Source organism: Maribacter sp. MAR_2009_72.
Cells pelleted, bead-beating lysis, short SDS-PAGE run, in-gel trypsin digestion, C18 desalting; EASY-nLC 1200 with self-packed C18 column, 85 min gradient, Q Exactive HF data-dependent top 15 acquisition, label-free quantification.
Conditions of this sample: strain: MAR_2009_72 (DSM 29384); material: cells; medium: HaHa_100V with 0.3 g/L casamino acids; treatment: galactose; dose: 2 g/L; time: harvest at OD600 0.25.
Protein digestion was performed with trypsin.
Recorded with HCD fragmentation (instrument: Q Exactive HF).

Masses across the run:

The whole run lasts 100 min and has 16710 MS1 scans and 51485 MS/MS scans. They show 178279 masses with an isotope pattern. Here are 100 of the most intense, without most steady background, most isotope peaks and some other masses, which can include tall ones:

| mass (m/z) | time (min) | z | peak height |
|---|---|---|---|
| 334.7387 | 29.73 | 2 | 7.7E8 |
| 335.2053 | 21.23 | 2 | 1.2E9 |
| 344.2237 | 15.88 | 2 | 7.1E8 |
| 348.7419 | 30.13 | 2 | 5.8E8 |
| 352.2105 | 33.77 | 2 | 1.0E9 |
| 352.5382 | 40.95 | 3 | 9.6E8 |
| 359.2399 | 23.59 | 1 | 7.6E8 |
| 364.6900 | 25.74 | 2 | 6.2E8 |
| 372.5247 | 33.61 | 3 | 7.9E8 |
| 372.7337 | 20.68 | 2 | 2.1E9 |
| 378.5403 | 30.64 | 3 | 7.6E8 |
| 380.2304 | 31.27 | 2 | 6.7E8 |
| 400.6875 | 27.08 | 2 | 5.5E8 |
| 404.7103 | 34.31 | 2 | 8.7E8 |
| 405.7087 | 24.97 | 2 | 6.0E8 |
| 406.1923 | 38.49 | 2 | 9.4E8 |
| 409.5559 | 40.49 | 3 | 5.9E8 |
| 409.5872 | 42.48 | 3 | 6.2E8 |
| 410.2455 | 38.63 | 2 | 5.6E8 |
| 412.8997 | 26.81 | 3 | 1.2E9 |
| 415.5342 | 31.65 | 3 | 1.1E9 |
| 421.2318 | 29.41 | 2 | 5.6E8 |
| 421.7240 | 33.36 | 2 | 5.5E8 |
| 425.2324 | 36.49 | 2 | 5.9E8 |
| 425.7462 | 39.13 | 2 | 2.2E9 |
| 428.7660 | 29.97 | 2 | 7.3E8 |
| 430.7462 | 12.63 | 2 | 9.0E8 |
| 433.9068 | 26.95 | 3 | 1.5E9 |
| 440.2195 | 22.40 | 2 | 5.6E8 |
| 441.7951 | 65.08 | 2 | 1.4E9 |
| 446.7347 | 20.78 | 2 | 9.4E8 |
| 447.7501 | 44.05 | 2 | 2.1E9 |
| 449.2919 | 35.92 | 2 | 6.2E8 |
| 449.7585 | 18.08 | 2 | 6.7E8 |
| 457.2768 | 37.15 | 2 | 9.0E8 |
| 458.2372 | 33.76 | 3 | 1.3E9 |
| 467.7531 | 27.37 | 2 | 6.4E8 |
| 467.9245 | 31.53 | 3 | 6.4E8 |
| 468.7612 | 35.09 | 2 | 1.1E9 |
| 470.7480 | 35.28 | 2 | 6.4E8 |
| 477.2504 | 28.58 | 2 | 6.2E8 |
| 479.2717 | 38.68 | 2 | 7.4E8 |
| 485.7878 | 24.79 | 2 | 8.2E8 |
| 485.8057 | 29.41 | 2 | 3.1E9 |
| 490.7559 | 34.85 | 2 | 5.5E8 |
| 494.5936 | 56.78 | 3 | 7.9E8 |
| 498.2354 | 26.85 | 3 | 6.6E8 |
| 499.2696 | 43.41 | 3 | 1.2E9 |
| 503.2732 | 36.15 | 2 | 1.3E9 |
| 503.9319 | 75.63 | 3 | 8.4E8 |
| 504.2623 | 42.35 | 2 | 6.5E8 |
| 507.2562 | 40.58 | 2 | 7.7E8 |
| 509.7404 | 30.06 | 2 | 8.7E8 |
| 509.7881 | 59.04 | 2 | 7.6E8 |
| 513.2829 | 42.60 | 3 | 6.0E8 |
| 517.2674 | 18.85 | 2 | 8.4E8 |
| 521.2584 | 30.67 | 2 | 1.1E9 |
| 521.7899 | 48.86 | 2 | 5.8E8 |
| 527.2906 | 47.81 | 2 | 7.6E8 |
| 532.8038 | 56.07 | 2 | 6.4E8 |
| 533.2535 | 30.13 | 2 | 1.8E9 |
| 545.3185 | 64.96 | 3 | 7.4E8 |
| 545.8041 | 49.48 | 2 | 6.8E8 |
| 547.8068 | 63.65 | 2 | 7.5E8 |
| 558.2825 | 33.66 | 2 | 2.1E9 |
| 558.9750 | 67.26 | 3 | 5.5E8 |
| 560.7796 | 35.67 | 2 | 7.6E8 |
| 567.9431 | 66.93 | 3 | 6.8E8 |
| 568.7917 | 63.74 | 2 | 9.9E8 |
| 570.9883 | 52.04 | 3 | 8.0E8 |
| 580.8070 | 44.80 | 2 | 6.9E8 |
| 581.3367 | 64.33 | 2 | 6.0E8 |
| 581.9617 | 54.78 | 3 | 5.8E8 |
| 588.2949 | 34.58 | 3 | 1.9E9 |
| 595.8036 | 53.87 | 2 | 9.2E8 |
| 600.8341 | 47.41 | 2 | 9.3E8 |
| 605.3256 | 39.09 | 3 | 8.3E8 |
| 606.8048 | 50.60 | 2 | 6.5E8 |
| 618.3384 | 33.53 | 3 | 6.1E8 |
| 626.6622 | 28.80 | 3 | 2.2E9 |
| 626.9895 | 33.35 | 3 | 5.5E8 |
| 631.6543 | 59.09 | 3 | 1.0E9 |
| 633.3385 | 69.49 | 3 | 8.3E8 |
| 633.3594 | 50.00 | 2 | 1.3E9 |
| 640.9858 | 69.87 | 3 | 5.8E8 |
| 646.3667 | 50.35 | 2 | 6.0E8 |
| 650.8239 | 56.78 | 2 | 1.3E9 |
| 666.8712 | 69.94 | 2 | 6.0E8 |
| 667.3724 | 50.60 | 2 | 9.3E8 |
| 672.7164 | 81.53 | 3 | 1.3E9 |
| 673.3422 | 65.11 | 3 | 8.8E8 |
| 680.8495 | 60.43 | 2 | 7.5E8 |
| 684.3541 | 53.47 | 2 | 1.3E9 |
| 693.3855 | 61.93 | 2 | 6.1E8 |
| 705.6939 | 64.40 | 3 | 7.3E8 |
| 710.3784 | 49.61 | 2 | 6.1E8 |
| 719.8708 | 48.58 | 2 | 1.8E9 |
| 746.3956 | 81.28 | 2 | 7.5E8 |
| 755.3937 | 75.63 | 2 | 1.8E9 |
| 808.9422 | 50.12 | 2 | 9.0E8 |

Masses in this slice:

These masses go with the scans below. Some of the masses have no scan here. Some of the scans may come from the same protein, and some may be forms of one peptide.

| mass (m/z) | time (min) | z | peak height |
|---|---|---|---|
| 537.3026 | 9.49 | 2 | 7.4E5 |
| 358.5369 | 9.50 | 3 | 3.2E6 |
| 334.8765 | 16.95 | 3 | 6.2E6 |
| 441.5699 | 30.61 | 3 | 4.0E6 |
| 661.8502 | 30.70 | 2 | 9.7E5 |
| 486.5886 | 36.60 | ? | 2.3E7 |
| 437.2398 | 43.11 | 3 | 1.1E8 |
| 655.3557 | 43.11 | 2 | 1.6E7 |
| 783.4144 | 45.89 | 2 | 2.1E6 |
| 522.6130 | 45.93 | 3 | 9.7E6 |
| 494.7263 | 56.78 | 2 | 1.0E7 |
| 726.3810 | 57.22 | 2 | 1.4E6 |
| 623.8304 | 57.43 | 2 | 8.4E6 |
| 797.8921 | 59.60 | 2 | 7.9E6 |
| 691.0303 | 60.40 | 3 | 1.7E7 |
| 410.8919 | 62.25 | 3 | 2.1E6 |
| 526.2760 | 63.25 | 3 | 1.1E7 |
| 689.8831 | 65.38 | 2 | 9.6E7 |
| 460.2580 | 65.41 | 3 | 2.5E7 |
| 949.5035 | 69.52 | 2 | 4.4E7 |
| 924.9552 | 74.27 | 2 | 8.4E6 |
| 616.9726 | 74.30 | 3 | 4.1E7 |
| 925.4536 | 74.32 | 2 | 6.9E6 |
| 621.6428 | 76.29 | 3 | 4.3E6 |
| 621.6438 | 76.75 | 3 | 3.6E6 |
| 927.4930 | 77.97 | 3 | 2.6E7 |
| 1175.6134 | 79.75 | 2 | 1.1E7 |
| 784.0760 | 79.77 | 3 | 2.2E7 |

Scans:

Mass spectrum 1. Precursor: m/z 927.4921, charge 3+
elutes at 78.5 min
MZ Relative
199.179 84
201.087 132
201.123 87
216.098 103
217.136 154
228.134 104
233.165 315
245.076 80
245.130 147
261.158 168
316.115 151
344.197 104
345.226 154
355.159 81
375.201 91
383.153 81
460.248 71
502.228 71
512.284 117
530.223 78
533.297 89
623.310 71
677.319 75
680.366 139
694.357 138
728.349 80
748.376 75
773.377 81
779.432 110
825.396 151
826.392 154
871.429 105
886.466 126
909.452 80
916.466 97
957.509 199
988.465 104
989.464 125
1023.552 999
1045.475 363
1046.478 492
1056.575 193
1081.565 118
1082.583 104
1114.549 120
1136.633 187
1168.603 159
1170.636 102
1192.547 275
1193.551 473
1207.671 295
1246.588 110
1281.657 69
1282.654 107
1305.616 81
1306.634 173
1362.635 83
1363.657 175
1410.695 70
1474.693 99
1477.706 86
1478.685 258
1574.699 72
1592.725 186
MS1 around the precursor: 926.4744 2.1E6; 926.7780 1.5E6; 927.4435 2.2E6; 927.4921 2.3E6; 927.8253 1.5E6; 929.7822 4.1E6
ID: MLGKVDELAVNTDSVAIPFVFGETVK via the M+1 peak [very likely]
From: Transcription termination/antitermination protein NusG (nusG, A0A1H4J7G4, Maribacter dokdonensis)
Assignments:
| m/z | ion |
|---|---|
| 217.136 | a2 |
| 245.130 | b2 |
| 344.197 | PFV internal |
| 512.284 | y9++ |
| 533.297 | y5 |
| 680.366 | y6 |
| 728.349 | b14-H2O++ |
| 773.377 | b7 |
| 779.432 | y7 |
| 886.466 | b8 |
| 957.509 | b9 |
| 1023.552 | y9 |
| 1056.575 | b10 |
| 1136.633 | y10 |
| 1170.636 | b11 |
| 1207.671 | y11 |

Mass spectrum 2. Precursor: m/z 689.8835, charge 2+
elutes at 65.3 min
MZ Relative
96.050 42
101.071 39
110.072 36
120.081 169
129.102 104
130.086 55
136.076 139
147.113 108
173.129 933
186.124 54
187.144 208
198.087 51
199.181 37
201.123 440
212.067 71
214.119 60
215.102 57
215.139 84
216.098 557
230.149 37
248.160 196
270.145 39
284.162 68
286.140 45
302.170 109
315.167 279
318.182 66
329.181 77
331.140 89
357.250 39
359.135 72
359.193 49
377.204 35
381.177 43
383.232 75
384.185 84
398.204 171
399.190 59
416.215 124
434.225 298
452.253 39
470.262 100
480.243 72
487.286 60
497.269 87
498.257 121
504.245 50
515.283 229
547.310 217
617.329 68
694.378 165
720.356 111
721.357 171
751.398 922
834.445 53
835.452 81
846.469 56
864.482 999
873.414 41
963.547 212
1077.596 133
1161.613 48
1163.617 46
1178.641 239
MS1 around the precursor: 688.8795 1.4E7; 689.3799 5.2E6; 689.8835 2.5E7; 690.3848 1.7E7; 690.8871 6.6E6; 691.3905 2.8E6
ID: SITNVIGFLGETK [near certain]
From: Transcription termination/antitermination protein NusG (nusG, A0A1H4J7G4, Maribacter dokdonensis)
Assignments:
| m/z | ion |
|---|---|
| 120.081 | immonium F |
| 129.102 | y1-H2O |
| 130.086 | y1-NH3 |
| 147.113 | y1 |
| 173.129 | a2 |
| 186.124 | NV-CO internal |
| 187.144 | IT-CO internal |
| 198.087 | TN-H2O internal |
| 201.123 | b2 |
| 214.119 | NV internal |
| 215.139 | IT internal |
| 216.098 | TN internal |
| 230.149 | y2-H2O |
| 248.160 | y2 |
| 284.162 | b3-H2O |
| 302.170 | b3 |
| 315.167 | TNV internal |
| 318.182 | IGF internal |
| 329.181 | ITN internal |
| 359.193 | y3-H2O |
| 377.204 | y3 |
| 398.204 | b4-H2O |
| 399.190 | b4-NH3 |
| 416.215 | b4 |
| 434.225 | y4 |
| 487.286 | a5 |
| 497.269 | b5-H2O |
| 498.257 | b5-NH3 |
| 515.283 | b5 |
| 547.310 | y5 |
| 694.378 | y6 |
| 751.398 | y7 |
| 846.469 | y8-H2O |
| 864.482 | y8 |
| 963.547 | y9 |
| 1077.596 | y10 |
| 1161.613 | y11-NH3 |
| 1178.641 | y11 |

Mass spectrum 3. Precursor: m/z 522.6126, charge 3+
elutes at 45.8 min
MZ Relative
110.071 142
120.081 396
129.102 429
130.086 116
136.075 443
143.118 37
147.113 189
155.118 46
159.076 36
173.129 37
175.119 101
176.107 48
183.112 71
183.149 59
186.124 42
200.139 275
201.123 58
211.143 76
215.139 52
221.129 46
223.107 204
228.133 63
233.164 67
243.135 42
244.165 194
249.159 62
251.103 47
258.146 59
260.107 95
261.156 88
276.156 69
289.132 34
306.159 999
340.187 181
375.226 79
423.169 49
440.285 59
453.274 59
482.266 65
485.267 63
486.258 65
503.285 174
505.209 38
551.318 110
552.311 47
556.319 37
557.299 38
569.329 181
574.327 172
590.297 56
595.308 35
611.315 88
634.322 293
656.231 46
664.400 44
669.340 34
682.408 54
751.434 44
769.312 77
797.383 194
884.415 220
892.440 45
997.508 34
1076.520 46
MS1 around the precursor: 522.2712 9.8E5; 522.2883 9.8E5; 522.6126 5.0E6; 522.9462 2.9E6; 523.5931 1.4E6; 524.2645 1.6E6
ID: KTPLELSYMQVEK [near certain]
From: Transcription termination/antitermination protein NusG (nusG, A0A1H4J7G4, Maribacter dokdonensis)
Assignments:
| m/z | ion |
|---|---|
| 129.102 | y1-H2O |
| 130.086 | y1-NH3 |
| 136.075 | immonium Y |
| 147.113 | y1 |
| 243.135 | y4-H2O++ |
| 258.146 | y2-H2O |
| 276.156 | y2 |
| 340.187 | PLE internal |
| 375.226 | y3 |
| 423.169 | YMQ internal |
| 440.285 | b4 |
| 453.274 | PLEL internal |
| 485.267 | y4-H2O |
| 486.258 | y4-NH3 |
| 503.285 | y4 |
| 551.318 | b5-H2O |
| 569.329 | b5 |
| 611.315 | y10-H2O++ |
| 634.322 | y5 |
| 664.400 | b6-H2O |
| 682.408 | b6 |
| 751.434 | b7-H2O |
| 797.383 | y6 |
| 884.415 | y7 |
| 997.508 | y8 |

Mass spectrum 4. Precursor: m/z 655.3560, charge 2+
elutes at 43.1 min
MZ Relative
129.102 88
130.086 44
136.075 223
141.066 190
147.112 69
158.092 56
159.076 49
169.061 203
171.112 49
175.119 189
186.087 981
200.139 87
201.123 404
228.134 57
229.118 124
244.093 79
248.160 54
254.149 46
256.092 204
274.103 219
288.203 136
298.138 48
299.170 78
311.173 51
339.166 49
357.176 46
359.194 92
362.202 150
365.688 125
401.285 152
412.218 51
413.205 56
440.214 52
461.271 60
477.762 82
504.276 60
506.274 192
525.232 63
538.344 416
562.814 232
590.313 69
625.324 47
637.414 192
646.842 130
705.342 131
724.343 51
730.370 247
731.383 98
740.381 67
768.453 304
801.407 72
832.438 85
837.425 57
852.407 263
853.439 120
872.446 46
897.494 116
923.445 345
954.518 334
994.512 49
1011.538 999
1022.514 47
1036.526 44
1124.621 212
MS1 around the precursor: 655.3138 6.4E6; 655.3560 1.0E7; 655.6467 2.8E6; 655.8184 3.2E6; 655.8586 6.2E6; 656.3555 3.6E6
ID: ANLGGEMVHIIR [near certain]
From: Transcription termination/antitermination protein NusG (nusG, A0A1H4J7G4, Maribacter dokdonensis)
Assignments:
| m/z | ion |
|---|---|
| 158.092 | a2 |
| 169.061 | b2-NH3 |
| 171.112 | LG internal |
| 175.119 | y1 |
| 186.087 | b2 |
| 200.139 | NL-CO internal |
| 228.134 | NL internal |
| 244.093 | GGE internal |
| 288.203 | y2 |
| 299.170 | b3 |
| 339.166 | b4-NH3 |
| 357.176 | LGGE internal |
| 401.285 | y3 |
| 477.762 | y8++ |
| 506.274 | y9++ |
| 525.232 | b6-NH3 |
| 538.344 | y4 |
| 562.814 | y10++ |
| 637.414 | y5 |
| 646.842 | p-NH3++ |
| 768.453 | y6 |
| 897.494 | y7 |
| 954.518 | y8 |
| 994.512 | y9-NH3 |
| 1011.538 | y9 |
| 1022.514 | b10 |
| 1124.621 | y10 |

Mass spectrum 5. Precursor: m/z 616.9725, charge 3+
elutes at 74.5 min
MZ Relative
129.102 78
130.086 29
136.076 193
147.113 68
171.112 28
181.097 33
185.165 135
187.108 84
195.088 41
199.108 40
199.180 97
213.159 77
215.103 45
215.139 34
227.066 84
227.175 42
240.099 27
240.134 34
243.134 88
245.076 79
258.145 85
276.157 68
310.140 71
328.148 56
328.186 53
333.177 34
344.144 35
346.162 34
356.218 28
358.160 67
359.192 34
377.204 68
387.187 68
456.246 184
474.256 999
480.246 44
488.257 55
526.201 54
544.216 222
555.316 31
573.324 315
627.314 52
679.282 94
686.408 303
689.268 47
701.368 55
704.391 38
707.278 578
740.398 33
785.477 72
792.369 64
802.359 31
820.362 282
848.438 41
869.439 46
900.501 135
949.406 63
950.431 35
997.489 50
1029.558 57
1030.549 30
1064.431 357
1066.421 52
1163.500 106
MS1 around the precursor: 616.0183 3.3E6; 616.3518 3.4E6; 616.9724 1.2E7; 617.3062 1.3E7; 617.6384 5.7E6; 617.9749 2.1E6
ID: HGFSDYLEDVLVPTEK [near certain]
From: Transcription termination/antitermination protein NusG (nusG, A0A1H4J7G4, Maribacter dokdonensis)
Assignments:
| m/z | ion |
|---|---|
| 129.102 | y1-H2O |
| 130.086 | y1-NH3 |
| 136.076 | immonium Y |
| 147.113 | y1 |
| 171.112 | PT-CO internal |
| 181.097 | PT-H2O internal |
| 185.165 | VL-CO internal |
| 187.108 | DV-CO internal |
| 195.088 | b2 |
| 199.108 | PT internal |
| 213.159 | VL internal |
| 215.103 | DV internal |
| 215.139 | LE-CO internal |
| 227.066 | ED-H2O internal |
| 243.134 | LE internal |
| 245.076 | ED internal |
| 258.145 | y2-H2O |
| 276.157 | y2 |
| 310.140 | PTE-H2O internal |
| 328.148 | PTE internal |
| 328.186 | DVL internal |
| 344.144 | EDV internal |
| 358.160 | LED internal |
| 359.192 | y3-H2O |
| 377.204 | y3 |
| 456.246 | y4-H2O |
| 474.256 | y4 |
| 526.201 | b5-H2O |
| 544.216 | b5 |
| 555.316 | y5-H2O |
| 573.324 | y5 |
| 679.282 | a6 |
| 686.408 | y6 |
| 689.268 | b6-H2O |
| 707.278 | b6 |
| 785.477 | y7 |
| 792.369 | a7 |
| 802.359 | b7-H2O |
| 820.362 | b7 |
| 900.501 | y8 |
| 949.406 | b8 |
| 1064.431 | b9 |
| 1163.500 | b10 |

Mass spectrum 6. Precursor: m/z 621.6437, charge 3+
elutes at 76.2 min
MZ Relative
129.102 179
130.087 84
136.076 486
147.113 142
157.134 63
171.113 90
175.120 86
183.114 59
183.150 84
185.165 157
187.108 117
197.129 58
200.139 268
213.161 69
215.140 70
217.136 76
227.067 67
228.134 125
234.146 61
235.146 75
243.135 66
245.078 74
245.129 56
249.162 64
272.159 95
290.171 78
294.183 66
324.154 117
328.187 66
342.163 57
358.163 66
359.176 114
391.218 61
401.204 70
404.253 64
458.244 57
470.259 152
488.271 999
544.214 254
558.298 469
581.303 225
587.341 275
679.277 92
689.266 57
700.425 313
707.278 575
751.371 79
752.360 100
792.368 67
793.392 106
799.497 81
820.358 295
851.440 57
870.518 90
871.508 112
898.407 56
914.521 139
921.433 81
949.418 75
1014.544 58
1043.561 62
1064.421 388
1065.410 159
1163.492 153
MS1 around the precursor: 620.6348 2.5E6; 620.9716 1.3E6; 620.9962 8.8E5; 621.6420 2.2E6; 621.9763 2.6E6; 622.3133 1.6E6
ID: HGFSDYLEEVLVPTEK [very likely]
From: a variant or close relative of Transcription termination/antitermination protein NusG (nusG, A0A1H4J7G4, Maribacter dokdonensis)
Assignments:
| m/z | ion |
|---|---|
| 129.102 | y1-H2O |
| 130.087 | y1-NH3 |
| 136.076 | immonium Y |
| 147.113 | y1 |
| 358.163 | EEV internal |
| 544.214 | b5 |
| 689.266 | b6-H2O |
| 707.278 | b6 |
| 792.368 | a7 |
| 820.358 | b7 |
| 914.521 | y8 |
| 1043.561 | y9 |

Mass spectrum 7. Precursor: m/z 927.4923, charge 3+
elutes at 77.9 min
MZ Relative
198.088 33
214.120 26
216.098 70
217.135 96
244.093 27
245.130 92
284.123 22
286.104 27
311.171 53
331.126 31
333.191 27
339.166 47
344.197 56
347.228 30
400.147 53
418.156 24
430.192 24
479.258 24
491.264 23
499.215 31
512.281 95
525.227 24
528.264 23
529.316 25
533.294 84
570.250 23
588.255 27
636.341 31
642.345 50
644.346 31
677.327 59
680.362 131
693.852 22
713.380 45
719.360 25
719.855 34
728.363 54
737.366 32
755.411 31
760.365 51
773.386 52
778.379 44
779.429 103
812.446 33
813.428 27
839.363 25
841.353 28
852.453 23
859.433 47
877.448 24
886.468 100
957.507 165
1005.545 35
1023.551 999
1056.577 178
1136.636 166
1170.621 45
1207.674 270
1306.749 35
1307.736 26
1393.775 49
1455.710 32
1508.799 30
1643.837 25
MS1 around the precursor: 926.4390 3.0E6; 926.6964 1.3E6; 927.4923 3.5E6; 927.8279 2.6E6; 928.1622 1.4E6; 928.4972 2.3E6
ID: MLGKVDELAVNTDSVAIPFVFGETVK via the M+1 peak [near certain]
From: Transcription termination/antitermination protein NusG (nusG, A0A1H4J7G4, Maribacter dokdonensis)
Assignments:
| m/z | ion |
|---|---|
| 198.088 | NT-H2O internal |
| 214.120 | VN internal |
| 216.098 | NT internal |
| 217.135 | a2 |
| 245.130 | b2 |
| 331.126 | NTD internal |
| 344.197 | PFV internal |
| 347.228 | y3 |
| 418.156 | NTDS internal |
| 430.192 | VNTD internal |
| 479.258 | b9++ |
| 491.264 | PFVF internal |
| 512.281 | y9++ |
| 529.316 | b5 |
| 533.294 | y5 |
| 636.341 | b12++ |
| 644.346 | b6 |
| 677.327 | PFVFGE internal |
| 680.362 | y6 |
| 693.852 | b13++ |
| 728.363 | b14-H2O++ |
| 737.366 | b14++ |
| 773.386 | b7 |
| 779.429 | y7 |
| 886.468 | b8 |
| 957.507 | b9 |
| 1005.545 | y9-H2O |
| 1023.551 | y9 |
| 1056.577 | b10 |
| 1136.636 | y10 |
| 1170.621 | b11 |
| 1207.674 | y11 |
| 1306.749 | y12 |
| 1393.775 | y13 |
| 1455.710 | b14-H2O |
| 1508.799 | y14 |
| 1643.837 | b16 |

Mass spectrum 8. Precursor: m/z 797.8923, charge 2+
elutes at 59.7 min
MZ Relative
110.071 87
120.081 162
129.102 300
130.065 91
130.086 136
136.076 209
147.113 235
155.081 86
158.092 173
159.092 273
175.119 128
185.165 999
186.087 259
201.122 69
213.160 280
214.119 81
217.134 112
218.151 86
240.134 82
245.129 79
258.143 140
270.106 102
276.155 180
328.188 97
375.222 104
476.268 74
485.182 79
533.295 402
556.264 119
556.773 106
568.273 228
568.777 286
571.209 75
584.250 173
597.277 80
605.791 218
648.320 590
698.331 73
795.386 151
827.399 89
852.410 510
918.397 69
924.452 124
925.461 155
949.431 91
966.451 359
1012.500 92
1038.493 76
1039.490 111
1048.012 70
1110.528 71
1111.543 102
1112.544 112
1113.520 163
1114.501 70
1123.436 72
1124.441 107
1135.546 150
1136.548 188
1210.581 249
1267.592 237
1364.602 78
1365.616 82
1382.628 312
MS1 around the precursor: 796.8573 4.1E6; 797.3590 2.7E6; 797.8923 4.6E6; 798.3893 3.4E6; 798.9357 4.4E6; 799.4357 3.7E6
ID: VIDGPFNGFN[+0.9840]GTVEK [near certain]
From: Transcription termination/antitermination protein NusG (nusG, A0A1H4J7G4, Maribacter dokdonensis)
Assignments:
| m/z | ion |
|---|---|
| 120.081 | immonium F |
| 129.102 | y1-H2O |
| 130.086 | y1-NH3 |
| 147.113 | y1 |
| 155.081 | GP internal |
| 185.165 | a2 |
| 201.122 | TV internal |
| 213.160 | b2 |
| 217.134 | PF-CO internal |
| 245.129 | PF internal |
| 258.143 | y2-H2O |
| 270.106 | DGP internal |
| 276.155 | y2 |
| 328.188 | b3 |
| 375.222 | y3 |
| 476.268 | y4 |
| 533.295 | y5 |
| 597.277 | y11-NH3++ |
| 605.791 | y11++ |
| 648.320 | y6 |
| 795.386 | y7 |
| 852.410 | y8 |
| 949.431 | y9-NH3 |
| 966.451 | y9 |
| 1113.520 | y10 |
| 1210.581 | y11 |
| 1267.592 | y12 |
| 1364.602 | y13-H2O |
| 1365.616 | y13-H2O 13C |
| 1382.628 | y13 |

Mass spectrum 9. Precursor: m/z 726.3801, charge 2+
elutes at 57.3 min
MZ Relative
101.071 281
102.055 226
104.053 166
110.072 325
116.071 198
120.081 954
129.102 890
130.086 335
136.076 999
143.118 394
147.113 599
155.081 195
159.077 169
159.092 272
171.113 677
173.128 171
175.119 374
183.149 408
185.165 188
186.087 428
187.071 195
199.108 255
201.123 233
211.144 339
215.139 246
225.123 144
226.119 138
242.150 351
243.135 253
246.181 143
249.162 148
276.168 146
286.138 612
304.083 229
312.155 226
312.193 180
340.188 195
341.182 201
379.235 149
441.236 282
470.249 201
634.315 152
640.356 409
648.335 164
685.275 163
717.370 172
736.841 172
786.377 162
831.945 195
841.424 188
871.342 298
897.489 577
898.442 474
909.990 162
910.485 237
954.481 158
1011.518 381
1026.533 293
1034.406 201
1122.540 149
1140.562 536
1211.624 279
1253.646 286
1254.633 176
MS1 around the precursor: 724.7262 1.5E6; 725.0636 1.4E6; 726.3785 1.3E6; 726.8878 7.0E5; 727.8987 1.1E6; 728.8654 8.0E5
ID: TPLELSYMQVE[+14.0157]K [likely]
From: Transcription termination/antitermination protein NusG (nusG, A0A1H4J7G4, Maribacter dokdonensis), if the peptide is right
Assignments:
| m/z | ion |
|---|---|
| 101.071 | immonium Q |
| 102.055 | immonium E |
| 104.053 | immonium M |
| 129.102 | y1-H2O |
| 130.086 | y1-NH3 |
| 136.076 | immonium Y |
| 147.113 | y1 |
| 171.113 | a2 |
| 199.108 | b2 |
| 312.193 | b3 |
| 340.188 | PLE internal |
| 441.236 | b4 |
| 648.335 | y5 |
| 717.370 | p-H2O++ |
| 898.442 | y7 |
| 1011.518 | y8 |
| 1140.562 | y9 |
| 1253.646 | y10 |

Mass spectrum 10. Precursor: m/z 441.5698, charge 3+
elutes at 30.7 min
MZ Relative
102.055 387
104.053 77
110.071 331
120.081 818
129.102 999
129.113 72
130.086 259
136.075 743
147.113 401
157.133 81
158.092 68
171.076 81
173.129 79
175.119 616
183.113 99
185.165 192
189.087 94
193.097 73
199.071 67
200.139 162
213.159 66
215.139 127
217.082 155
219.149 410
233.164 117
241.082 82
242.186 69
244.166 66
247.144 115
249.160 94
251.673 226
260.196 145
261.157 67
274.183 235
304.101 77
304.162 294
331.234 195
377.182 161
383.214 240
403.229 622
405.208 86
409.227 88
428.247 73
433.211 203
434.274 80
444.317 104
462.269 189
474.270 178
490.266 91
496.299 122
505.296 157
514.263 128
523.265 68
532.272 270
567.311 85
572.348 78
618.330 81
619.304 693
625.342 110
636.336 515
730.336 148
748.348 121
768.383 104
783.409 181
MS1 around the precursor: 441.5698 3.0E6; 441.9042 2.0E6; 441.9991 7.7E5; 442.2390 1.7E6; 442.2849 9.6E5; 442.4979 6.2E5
ID: IKGYIESEVER [near certain]
From: Transcription termination/antitermination protein NusG (nusG, A0A1H4J7G4, Maribacter dokdonensis)
Assignments:
| m/z | ion |
|---|---|
| 102.055 | immonium E |
| 129.113 | immonium R |
| 136.075 | immonium Y |
| 158.092 | y1-NH3 |
| 175.119 | y1 |
| 242.186 | b2 |
| 304.162 | y2 |
| 403.229 | y3 |
| 434.274 | a4 |
| 462.269 | b4 |
| 514.263 | y4-H2O |
| 532.272 | y4 |
| 619.304 | y5 |
| 730.336 | y6-H2O |
| 748.348 | y6 |

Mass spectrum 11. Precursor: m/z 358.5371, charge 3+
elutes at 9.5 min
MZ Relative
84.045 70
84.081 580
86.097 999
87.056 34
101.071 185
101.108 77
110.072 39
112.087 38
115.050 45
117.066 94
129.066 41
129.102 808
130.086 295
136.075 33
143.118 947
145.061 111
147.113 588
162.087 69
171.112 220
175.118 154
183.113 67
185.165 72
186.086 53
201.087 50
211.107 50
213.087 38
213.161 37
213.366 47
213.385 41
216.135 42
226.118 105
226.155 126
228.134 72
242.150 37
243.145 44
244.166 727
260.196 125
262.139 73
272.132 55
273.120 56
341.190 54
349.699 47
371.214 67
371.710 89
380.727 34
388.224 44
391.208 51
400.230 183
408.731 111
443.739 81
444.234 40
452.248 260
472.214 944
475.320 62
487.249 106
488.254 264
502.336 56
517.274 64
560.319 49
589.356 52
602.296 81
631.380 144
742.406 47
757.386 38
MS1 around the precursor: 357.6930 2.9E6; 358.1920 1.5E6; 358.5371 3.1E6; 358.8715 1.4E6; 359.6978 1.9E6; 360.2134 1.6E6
ID: AVSGQENKIK [very likely]
From: Transcription termination/antitermination protein NusG (nusG, A0A1H4J7G4, Maribacter dokdonensis)
Assignments:
| m/z | ion |
|---|---|
| 84.045 | immonium E-H2O |
| 84.081 | immonium K-NH3 |
| 86.097 | immonium L/I |
| 87.056 | immonium N |
| 101.071 | immonium Q |
| 101.108 | immonium K |
| 129.102 | y1-H2O |
| 130.086 | y1-NH3 |
| 143.118 | a2 |
| 147.113 | y1 |
| 171.112 | b2 |
| 260.196 | y2 |
| 273.120 | SGQ internal |
| 371.214 | y6-H2O++ |
| 371.710 | y6-NH3++ |
| 408.731 | y7++ |
| 443.739 | y8-NH3++ |
| 452.248 | y8++ |
| 502.336 | y4 |
| 631.380 | y5 |
| 742.406 | y6-NH3 |

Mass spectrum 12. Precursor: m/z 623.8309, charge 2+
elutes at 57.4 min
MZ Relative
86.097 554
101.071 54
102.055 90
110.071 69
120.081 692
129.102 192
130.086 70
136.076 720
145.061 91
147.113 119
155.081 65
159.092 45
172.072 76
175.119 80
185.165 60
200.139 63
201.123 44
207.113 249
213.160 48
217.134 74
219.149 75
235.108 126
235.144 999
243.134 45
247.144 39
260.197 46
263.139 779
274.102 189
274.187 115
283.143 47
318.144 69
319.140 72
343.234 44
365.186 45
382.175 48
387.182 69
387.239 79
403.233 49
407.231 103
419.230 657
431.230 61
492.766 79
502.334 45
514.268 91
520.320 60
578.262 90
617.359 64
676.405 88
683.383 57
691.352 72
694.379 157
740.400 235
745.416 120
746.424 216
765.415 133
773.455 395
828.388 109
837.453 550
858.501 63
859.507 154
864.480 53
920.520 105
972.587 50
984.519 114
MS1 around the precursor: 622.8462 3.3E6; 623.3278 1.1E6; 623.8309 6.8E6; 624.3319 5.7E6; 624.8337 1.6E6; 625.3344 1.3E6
ID: VYFPGYIM[+15.9949]IK [near certain]
From: Transcription termination/antitermination protein NusG (nusG, A0A1H4J7G4, Maribacter dokdonensis)
Assignments:
| m/z | ion |
|---|---|
| 86.097 | immonium L/I |
| 120.081 | immonium F |
| 129.102 | y1-H2O |
| 130.086 | y1-NH3 |
| 136.076 | immonium Y |
| 147.113 | y1 |
| 155.081 | PG internal |
| 235.144 | a2 |
| 260.197 | y2 |
| 263.139 | b2 |
| 318.144 | PGY internal |
| 343.234 | y3-CH4SO |
| 407.231 | y3 |
| 419.230 | y7++ |
| 431.230 | PGYI internal |
| 492.766 | y8++ |
| 520.320 | y4 |
| 578.262 | PGYIM[+15.9949] internal |
| 676.405 | y6-CH4SO |
| 683.383 | y5 |
| 691.352 | PGYIM[+15.9949]I internal |
| 740.400 | y6 |
| 773.455 | y7-CH4SO |
| 837.453 | y7 |
| 920.520 | y8-CH4SO |
| 984.519 | y8 |

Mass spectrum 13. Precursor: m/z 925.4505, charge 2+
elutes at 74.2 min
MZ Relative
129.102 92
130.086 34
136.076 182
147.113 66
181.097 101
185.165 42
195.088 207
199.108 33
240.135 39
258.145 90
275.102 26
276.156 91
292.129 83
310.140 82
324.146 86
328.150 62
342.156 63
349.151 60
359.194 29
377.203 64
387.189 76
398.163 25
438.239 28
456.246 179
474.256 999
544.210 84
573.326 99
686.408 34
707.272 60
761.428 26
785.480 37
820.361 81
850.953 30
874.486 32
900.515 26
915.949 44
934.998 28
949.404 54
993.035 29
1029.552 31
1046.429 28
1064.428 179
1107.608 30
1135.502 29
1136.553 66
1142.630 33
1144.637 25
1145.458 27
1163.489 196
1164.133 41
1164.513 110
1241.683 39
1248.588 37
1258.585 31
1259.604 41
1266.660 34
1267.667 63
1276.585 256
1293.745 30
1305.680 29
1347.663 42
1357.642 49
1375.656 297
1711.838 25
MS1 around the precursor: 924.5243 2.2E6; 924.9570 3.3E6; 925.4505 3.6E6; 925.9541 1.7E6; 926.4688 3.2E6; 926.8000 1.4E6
ID: HGFSDYLEDVLVPTEK via the M+1 peak [near certain]
From: Transcription termination/antitermination protein NusG (nusG, A0A1H4J7G4, Maribacter dokdonensis)
Assignments:
| m/z | ion |
|---|---|
| 129.102 | y1-H2O |
| 130.086 | y1-NH3 |
| 136.076 | immonium Y |
| 147.113 | y1 |
| 181.097 | PT-H2O internal |
| 195.088 | b2 |
| 199.108 | PT internal |
| 258.145 | y2-H2O |
| 276.156 | y2 |
| 292.129 | GFS internal |
| 310.140 | PTE-H2O internal |
| 324.146 | b3-H2O |
| 328.150 | PTE internal |
| 342.156 | b3 |
| 359.194 | y3-H2O |
| 377.203 | y3 |
| 456.246 | y4-H2O |
| 474.256 | y4 |
| 544.210 | b5 |
| 573.326 | y5 |
| 686.408 | y6 |
| 707.272 | b6 |
| 785.480 | y7 |
| 820.361 | b7 |
| 900.515 | y8 |
| 915.949 | p-H2O++ |
| 949.404 | b8 |
| 1029.552 | y9 |
| 1046.429 | b9-H2O |
| 1064.428 | b9 |
| 1135.502 | a10 |
| 1142.630 | y10 |
| 1163.489 | b10 |
| 1248.588 | a11 |
| 1258.585 | b11-H2O |
| 1276.585 | b11 |
| 1305.680 | y11 |
| 1347.663 | a12 |
| 1357.642 | b12-H2O |
| 1375.656 | b12 |
| 1711.838 | y15 |

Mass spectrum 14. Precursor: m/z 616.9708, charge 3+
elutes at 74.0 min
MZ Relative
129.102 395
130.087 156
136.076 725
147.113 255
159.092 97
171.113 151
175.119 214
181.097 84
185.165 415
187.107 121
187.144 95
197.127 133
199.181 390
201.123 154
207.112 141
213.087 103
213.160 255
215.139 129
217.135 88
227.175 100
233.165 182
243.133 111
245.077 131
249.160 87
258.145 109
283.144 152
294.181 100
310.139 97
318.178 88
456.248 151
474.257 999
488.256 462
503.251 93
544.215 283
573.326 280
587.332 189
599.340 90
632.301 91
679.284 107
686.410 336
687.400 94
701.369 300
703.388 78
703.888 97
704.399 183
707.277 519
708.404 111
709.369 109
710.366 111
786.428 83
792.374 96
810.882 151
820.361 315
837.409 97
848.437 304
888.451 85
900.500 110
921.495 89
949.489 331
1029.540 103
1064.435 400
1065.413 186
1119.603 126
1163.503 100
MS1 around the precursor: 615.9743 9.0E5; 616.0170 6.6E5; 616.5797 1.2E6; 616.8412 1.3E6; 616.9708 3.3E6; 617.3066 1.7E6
The same precursor as scan 5. Shared peaks include that scan's b7, b9, b10, y1, y4, y5, y6 and y8.
ID: HGFSDYLEDVLVPTEK [near certain]
From: Transcription termination/antitermination protein NusG (nusG, A0A1H4J7G4, Maribacter dokdonensis)
Assignments:
| m/z | ion |
|---|---|
| 129.102 | y1-H2O |
| 130.087 | y1-NH3 |
| 136.076 | immonium Y |
| 147.113 | y1 |
| 258.145 | y2-H2O |
| 456.248 | y4-H2O |
| 474.257 | y4 |
| 503.251 | y13+++ |
| 544.215 | b5 |
| 573.326 | y5 |
| 679.284 | a6 |
| 686.410 | y6 |
| 707.277 | b6 |
| 820.361 | b7 |
| 900.500 | y8 |
| 1029.540 | y9 |
| 1064.435 | b9 |
| 1163.503 | b10 |

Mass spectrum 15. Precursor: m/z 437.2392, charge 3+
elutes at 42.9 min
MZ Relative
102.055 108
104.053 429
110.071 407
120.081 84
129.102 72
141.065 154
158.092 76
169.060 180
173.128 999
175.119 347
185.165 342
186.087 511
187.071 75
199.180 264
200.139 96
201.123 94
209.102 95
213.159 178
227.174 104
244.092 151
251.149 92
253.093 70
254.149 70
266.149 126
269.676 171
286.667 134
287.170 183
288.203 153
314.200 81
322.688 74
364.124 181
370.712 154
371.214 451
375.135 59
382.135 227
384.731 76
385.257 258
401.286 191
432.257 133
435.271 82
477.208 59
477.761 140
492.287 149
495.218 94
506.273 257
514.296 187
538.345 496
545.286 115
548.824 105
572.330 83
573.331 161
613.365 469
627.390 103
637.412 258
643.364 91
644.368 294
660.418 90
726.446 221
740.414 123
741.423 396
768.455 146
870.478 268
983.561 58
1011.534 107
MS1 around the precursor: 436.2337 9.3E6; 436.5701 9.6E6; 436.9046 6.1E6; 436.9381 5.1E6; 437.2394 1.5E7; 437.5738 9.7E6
Same neutral mass as scan 4, at another charge and at about the same time. Shared peaks include that scan's y2, y3, y4, y5, y6, y8++, y9 and y9++.
ID: ANLGGEMVHIIR [near certain]
From: Transcription termination/antitermination protein NusG (nusG, A0A1H4J7G4, Maribacter dokdonensis)
Assignments:
| m/z | ion |
|---|---|
| 102.055 | immonium E |
| 104.053 | immonium M |
| 110.071 | immonium H |
| 158.092 | a2 |
| 169.060 | b2-NH3 |
| 175.119 | y1 |
| 186.087 | b2 |
| 244.092 | GGE internal |
| 269.676 | y4++ |
| 288.203 | y2 |
| 375.135 | GGEM internal |
| 384.731 | y6++ |
| 401.286 | y3 |
| 477.761 | y8++ |
| 506.273 | y9++ |
| 538.345 | y4 |
| 637.412 | y5 |
| 768.455 | y6 |
| 1011.534 | y9 |

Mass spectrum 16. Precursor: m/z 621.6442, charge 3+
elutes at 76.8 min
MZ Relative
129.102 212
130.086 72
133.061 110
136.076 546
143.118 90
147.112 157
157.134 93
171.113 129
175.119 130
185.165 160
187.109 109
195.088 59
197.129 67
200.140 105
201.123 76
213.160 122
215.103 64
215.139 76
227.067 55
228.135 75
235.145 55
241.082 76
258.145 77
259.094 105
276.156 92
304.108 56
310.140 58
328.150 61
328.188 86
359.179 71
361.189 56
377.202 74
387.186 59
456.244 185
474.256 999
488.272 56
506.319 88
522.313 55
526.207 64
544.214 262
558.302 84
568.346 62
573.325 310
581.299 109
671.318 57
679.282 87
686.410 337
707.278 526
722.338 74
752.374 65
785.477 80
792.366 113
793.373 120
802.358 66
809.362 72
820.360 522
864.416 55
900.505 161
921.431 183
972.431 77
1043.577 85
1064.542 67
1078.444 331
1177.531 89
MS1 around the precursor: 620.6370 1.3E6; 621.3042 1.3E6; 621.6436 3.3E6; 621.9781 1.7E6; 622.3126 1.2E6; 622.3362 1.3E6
The same precursor as scan 6. The peaks in common include that scan's b5, b6, b7 and y1.
ID: HGFSDYLEEVLVPTEK [near certain]
From: a variant or close relative of Transcription termination/antitermination protein NusG (nusG, A0A1H4J7G4, Maribacter dokdonensis)
Assignments:
| m/z | ion |
|---|---|
| 129.102 | y1-H2O |
| 130.086 | y1-NH3 |
| 136.076 | immonium Y |
| 147.112 | y1 |
| 185.165 | VL-CO internal |
| 195.088 | b2 |
| 197.129 | VP internal |
| 213.160 | VL internal |
| 241.082 | EE-H2O internal |
| 258.145 | y2-H2O |
| 259.094 | EE internal |
| 276.156 | y2 |
| 310.140 | PTE-H2O internal |
| 328.150 | PTE internal |
| 377.202 | y3 |
| 456.244 | y4-H2O |
| 474.256 | y4 |
| 526.207 | b5-H2O |
| 544.214 | b5 |
| 573.325 | y5 |
| 679.282 | a6 |
| 686.410 | y6 |
| 707.278 | b6 |
| 752.374 | y13-H2O++ |
| 785.477 | y7 |
| 792.366 | a7 |
| 802.358 | b7-H2O |
| 820.360 | b7 |
| 1078.444 | b9 |
| 1177.531 | b10 |

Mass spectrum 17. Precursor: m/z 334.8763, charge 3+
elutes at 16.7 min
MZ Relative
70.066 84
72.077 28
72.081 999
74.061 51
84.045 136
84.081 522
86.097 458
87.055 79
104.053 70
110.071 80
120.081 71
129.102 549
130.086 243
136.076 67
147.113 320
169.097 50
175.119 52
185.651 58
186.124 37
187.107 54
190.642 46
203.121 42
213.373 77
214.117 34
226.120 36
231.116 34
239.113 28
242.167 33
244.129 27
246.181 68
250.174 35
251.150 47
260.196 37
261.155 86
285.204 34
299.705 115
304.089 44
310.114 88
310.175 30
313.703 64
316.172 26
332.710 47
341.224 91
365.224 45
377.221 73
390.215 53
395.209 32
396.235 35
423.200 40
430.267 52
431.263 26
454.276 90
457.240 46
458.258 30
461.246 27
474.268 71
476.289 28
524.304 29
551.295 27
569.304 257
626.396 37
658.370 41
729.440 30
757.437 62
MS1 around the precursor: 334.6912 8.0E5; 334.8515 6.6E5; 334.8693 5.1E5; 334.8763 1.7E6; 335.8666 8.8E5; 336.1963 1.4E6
ID: RKLEVMVK [near certain]
From: Transcription termination/antitermination protein NusG (nusG, A0A1H4J7G4, Maribacter dokdonensis)
Assignments:
| m/z | ion |
|---|---|
| 72.081 | immonium V |
| 74.061 | y1++ |
| 84.045 | immonium E-H2O |
| 84.081 | immonium K-NH3 |
| 86.097 | immonium L/I |
| 104.053 | immonium M |
| 129.102 | y1-H2O |
| 130.086 | y1-NH3 |
| 147.113 | y1 |
| 190.642 | b3-H2O++ |
| 203.121 | VM-CO internal |
| 231.116 | VM internal |
| 246.181 | y2 |
| 285.204 | b2 |
| 313.703 | b5++ |
| 377.221 | y3 |
| 476.289 | y4 |
| 626.396 | b5 |
| 729.440 | a6 |
| 757.437 | b6 |

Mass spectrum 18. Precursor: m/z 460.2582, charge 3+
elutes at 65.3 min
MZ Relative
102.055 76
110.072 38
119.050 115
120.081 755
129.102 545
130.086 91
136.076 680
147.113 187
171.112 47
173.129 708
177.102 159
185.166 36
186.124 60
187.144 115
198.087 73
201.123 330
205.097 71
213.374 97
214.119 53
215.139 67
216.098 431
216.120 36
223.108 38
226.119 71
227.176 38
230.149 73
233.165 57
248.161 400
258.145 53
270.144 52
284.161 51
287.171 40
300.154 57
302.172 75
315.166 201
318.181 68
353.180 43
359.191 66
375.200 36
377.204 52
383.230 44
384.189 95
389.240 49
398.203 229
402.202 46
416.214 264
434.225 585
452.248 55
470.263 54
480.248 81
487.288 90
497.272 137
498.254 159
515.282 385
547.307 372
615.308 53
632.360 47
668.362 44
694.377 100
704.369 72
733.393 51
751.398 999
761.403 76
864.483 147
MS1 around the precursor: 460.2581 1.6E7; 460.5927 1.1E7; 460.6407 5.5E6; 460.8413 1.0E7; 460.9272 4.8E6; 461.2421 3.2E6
The same neutral mass as scan 2, in a different charge state and at about the same time. Recurring here: that scan's y1, y2, y3, y4, y5, y6, y7 and y8.
ID: SITNVIGFLGETK [near certain]
From: Transcription termination/antitermination protein NusG (nusG, A0A1H4J7G4, Maribacter dokdonensis)
Assignments:
| m/z | ion |
|---|---|
| 102.055 | immonium E |
| 120.081 | immonium F |
| 129.102 | y1-H2O |
| 130.086 | y1-NH3 |
| 147.113 | y1 |
| 171.112 | IG internal |
| 173.129 | a2 |
| 177.102 | GF-CO internal |
| 186.124 | NV-CO internal |
| 187.144 | IT-CO internal |
| 198.087 | TN-H2O internal |
| 201.123 | b2 |
| 205.097 | GF internal |
| 214.119 | NV internal |
| 215.139 | IT internal |
| 216.098 | TN internal |
| 230.149 | y2-H2O |
| 248.161 | y2 |
| 284.161 | b3-H2O |
| 300.154 | LGE internal |
| 302.172 | b3 |
| 315.166 | TNV internal |
| 318.181 | IGF internal |
| 359.191 | y3-H2O |
| 375.200 | GFLG internal |
| 377.204 | y3 |
| 398.203 | b4-H2O |
| 416.214 | b4 |
| 434.225 | y4 |
| 487.288 | a5 |
| 497.272 | b5-H2O |
| 498.254 | b5-NH3 |
| 515.282 | b5 |
| 547.307 | y5 |
| 668.362 | b7-NH3 |
| 694.377 | y6 |
| 733.393 | y7-H2O |
| 751.398 | y7 |
| 864.483 | y8 |

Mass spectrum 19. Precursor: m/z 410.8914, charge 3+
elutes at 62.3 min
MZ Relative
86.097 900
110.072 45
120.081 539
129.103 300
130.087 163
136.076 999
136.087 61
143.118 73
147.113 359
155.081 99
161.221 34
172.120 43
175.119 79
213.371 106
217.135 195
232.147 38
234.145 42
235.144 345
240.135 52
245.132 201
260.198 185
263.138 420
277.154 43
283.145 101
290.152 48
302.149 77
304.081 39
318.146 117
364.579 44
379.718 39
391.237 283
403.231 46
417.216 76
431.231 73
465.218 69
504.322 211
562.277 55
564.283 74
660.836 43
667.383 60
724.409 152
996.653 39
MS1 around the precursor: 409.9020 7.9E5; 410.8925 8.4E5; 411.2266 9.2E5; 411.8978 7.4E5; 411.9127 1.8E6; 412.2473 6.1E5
Compared with scan 12, the neutral mass is about 15.99 Da lighter. Shared peaks include scan 12's b2, y1 and y2. Shifted by that mass: that scan's y3 to 391.237, y4 to 504.322, y5 to 667.383, y6 to 724.409.
ID: VYFPGYIMIK [near certain]
From: Transcription termination/antitermination protein NusG (nusG, A0A1H4J7G4, Maribacter dokdonensis)
Assignments:
| m/z | ion |
|---|---|
| 86.097 | immonium L/I |
| 120.081 | immonium F |
| 129.103 | y1-H2O |
| 130.087 | y1-NH3 |
| 136.076 | immonium Y |
| 147.113 | y1 |
| 155.081 | PG internal |
| 235.144 | a2 |
| 245.132 | b2-H2O |
| 260.198 | y2 |
| 263.138 | b2 |
| 277.154 | YI internal |
| 302.149 | FPG internal |
| 318.146 | PGY internal |
| 391.237 | y3 |
| 431.231 | PGYI internal |
| 465.218 | GYIM internal |
| 504.322 | y4 |
| 564.283 | b5 |
| 667.383 | y5 |
| 724.409 | y6 |

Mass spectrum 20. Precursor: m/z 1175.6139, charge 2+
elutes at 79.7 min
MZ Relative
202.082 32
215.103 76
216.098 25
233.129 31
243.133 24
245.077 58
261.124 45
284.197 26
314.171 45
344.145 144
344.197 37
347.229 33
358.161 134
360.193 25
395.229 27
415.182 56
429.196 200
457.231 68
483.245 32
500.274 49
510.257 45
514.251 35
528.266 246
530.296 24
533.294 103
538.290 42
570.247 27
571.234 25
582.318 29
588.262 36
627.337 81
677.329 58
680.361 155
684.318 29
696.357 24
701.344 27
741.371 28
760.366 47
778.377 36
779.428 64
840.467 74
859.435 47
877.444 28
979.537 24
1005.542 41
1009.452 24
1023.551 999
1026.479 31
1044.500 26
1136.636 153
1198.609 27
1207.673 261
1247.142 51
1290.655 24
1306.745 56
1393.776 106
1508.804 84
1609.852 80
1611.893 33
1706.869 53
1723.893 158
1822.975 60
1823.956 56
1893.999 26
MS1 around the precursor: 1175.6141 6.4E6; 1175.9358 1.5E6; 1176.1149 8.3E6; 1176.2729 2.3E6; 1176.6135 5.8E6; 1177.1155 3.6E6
ID: VDELAVNTDSVAIPFVFGETVK [near certain]
From: Transcription termination/antitermination protein NusG (nusG, A0A1H4J7G4, Maribacter dokdonensis)
Assignments:
| m/z | ion |
|---|---|
| 215.103 | b2 |
| 216.098 | NT internal |
| 243.133 | EL internal |
| 245.077 | DE internal |
| 284.197 | LAV internal |
| 314.171 | ELA internal |
| 344.145 | b3 |
| 344.197 | PFV internal |
| 347.229 | y3 |
| 358.161 | DEL internal |
| 429.196 | DELA internal |
| 457.231 | b4 |
| 500.274 | a5 |
| 510.257 | b5-H2O |
| 528.266 | b5 |
| 533.294 | y5 |
| 627.337 | b6 |
| 677.329 | PFVFGE internal |
| 680.361 | y6 |
| 779.428 | y7 |
| 1005.542 | y9-H2O |
| 1023.551 | y9 |
| 1026.479 | b10-H2O |
| 1136.636 | y10 |
| 1207.673 | y11 |
| 1306.745 | y12 |
| 1393.776 | y13 |
| 1508.804 | y14 |
| 1609.852 | y15 |
| 1706.869 | y16-NH3 |
| 1723.893 | y16 |
| 1822.975 | y17 |
| 1893.999 | y18 |

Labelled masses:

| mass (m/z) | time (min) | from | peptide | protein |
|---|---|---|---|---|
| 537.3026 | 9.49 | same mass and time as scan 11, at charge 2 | AVSGQENKIK | nusG |
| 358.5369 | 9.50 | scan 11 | AVSGQENKIK | nusG |
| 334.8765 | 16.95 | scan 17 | RKLEVMVK | nusG |
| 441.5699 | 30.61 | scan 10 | IKGYIESEVER | nusG |
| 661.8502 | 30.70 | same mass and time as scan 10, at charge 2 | IKGYIESEVER | nusG |
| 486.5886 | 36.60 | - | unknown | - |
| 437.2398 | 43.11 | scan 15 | ANLGGEMVHIIR | nusG |
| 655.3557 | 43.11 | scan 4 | ANLGGEMVHIIR | nusG |
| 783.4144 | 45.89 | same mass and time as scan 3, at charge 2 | KTPLELSYMQVEK | nusG |
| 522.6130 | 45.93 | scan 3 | KTPLELSYMQVEK | nusG |
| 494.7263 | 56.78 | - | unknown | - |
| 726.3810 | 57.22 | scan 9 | TPLELSYMQVE[+14.0157]K (uncertain) | nusG, if the peptide is right |
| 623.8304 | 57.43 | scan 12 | VYFPGYIM[+15.9949]IK | nusG |
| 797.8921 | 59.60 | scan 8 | VIDGPFNGFN[+0.9840]GTVEK | nusG |
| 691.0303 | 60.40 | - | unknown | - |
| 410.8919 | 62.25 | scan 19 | VYFPGYIMIK | nusG |
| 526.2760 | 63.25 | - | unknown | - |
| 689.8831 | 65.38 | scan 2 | SITNVIGFLGETK | nusG |
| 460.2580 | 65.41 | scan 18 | SITNVIGFLGETK | nusG |
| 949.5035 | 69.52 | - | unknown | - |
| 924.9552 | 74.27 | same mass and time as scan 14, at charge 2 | HGFSDYLEDVLVPTEK | nusG |
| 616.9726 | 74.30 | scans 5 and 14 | HGFSDYLEDVLVPTEK | nusG |
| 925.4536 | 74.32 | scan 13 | HGFSDYLEDVLVPTEK via the M+1 peak | nusG |
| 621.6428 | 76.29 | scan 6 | HGFSDYLEEVLVPTEK | a variant or close relative of nusG |
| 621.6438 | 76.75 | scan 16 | HGFSDYLEEVLVPTEK | a variant or close relative of nusG |
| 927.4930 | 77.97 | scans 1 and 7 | MLGKVDELAVNTDSVAIPFVFGETVK via the M+1 peak | nusG |
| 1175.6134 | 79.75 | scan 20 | VDELAVNTDSVAIPFVFGETVK | nusG |
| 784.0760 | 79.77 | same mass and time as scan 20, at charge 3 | VDELAVNTDSVAIPFVFGETVK | nusG |

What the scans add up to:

- Scans 1, 2, 3, 4, 5, 6, 7, 8, 10, 11, 12, 13, 14, 15, 16, 17, 18, 19 and 20: 12 peptides of Transcription termination/antitermination protein NusG (nusG, A0A1H4J7G4, Maribacter dokdonensis) or of its close relatives. Scan 9 may belong here too.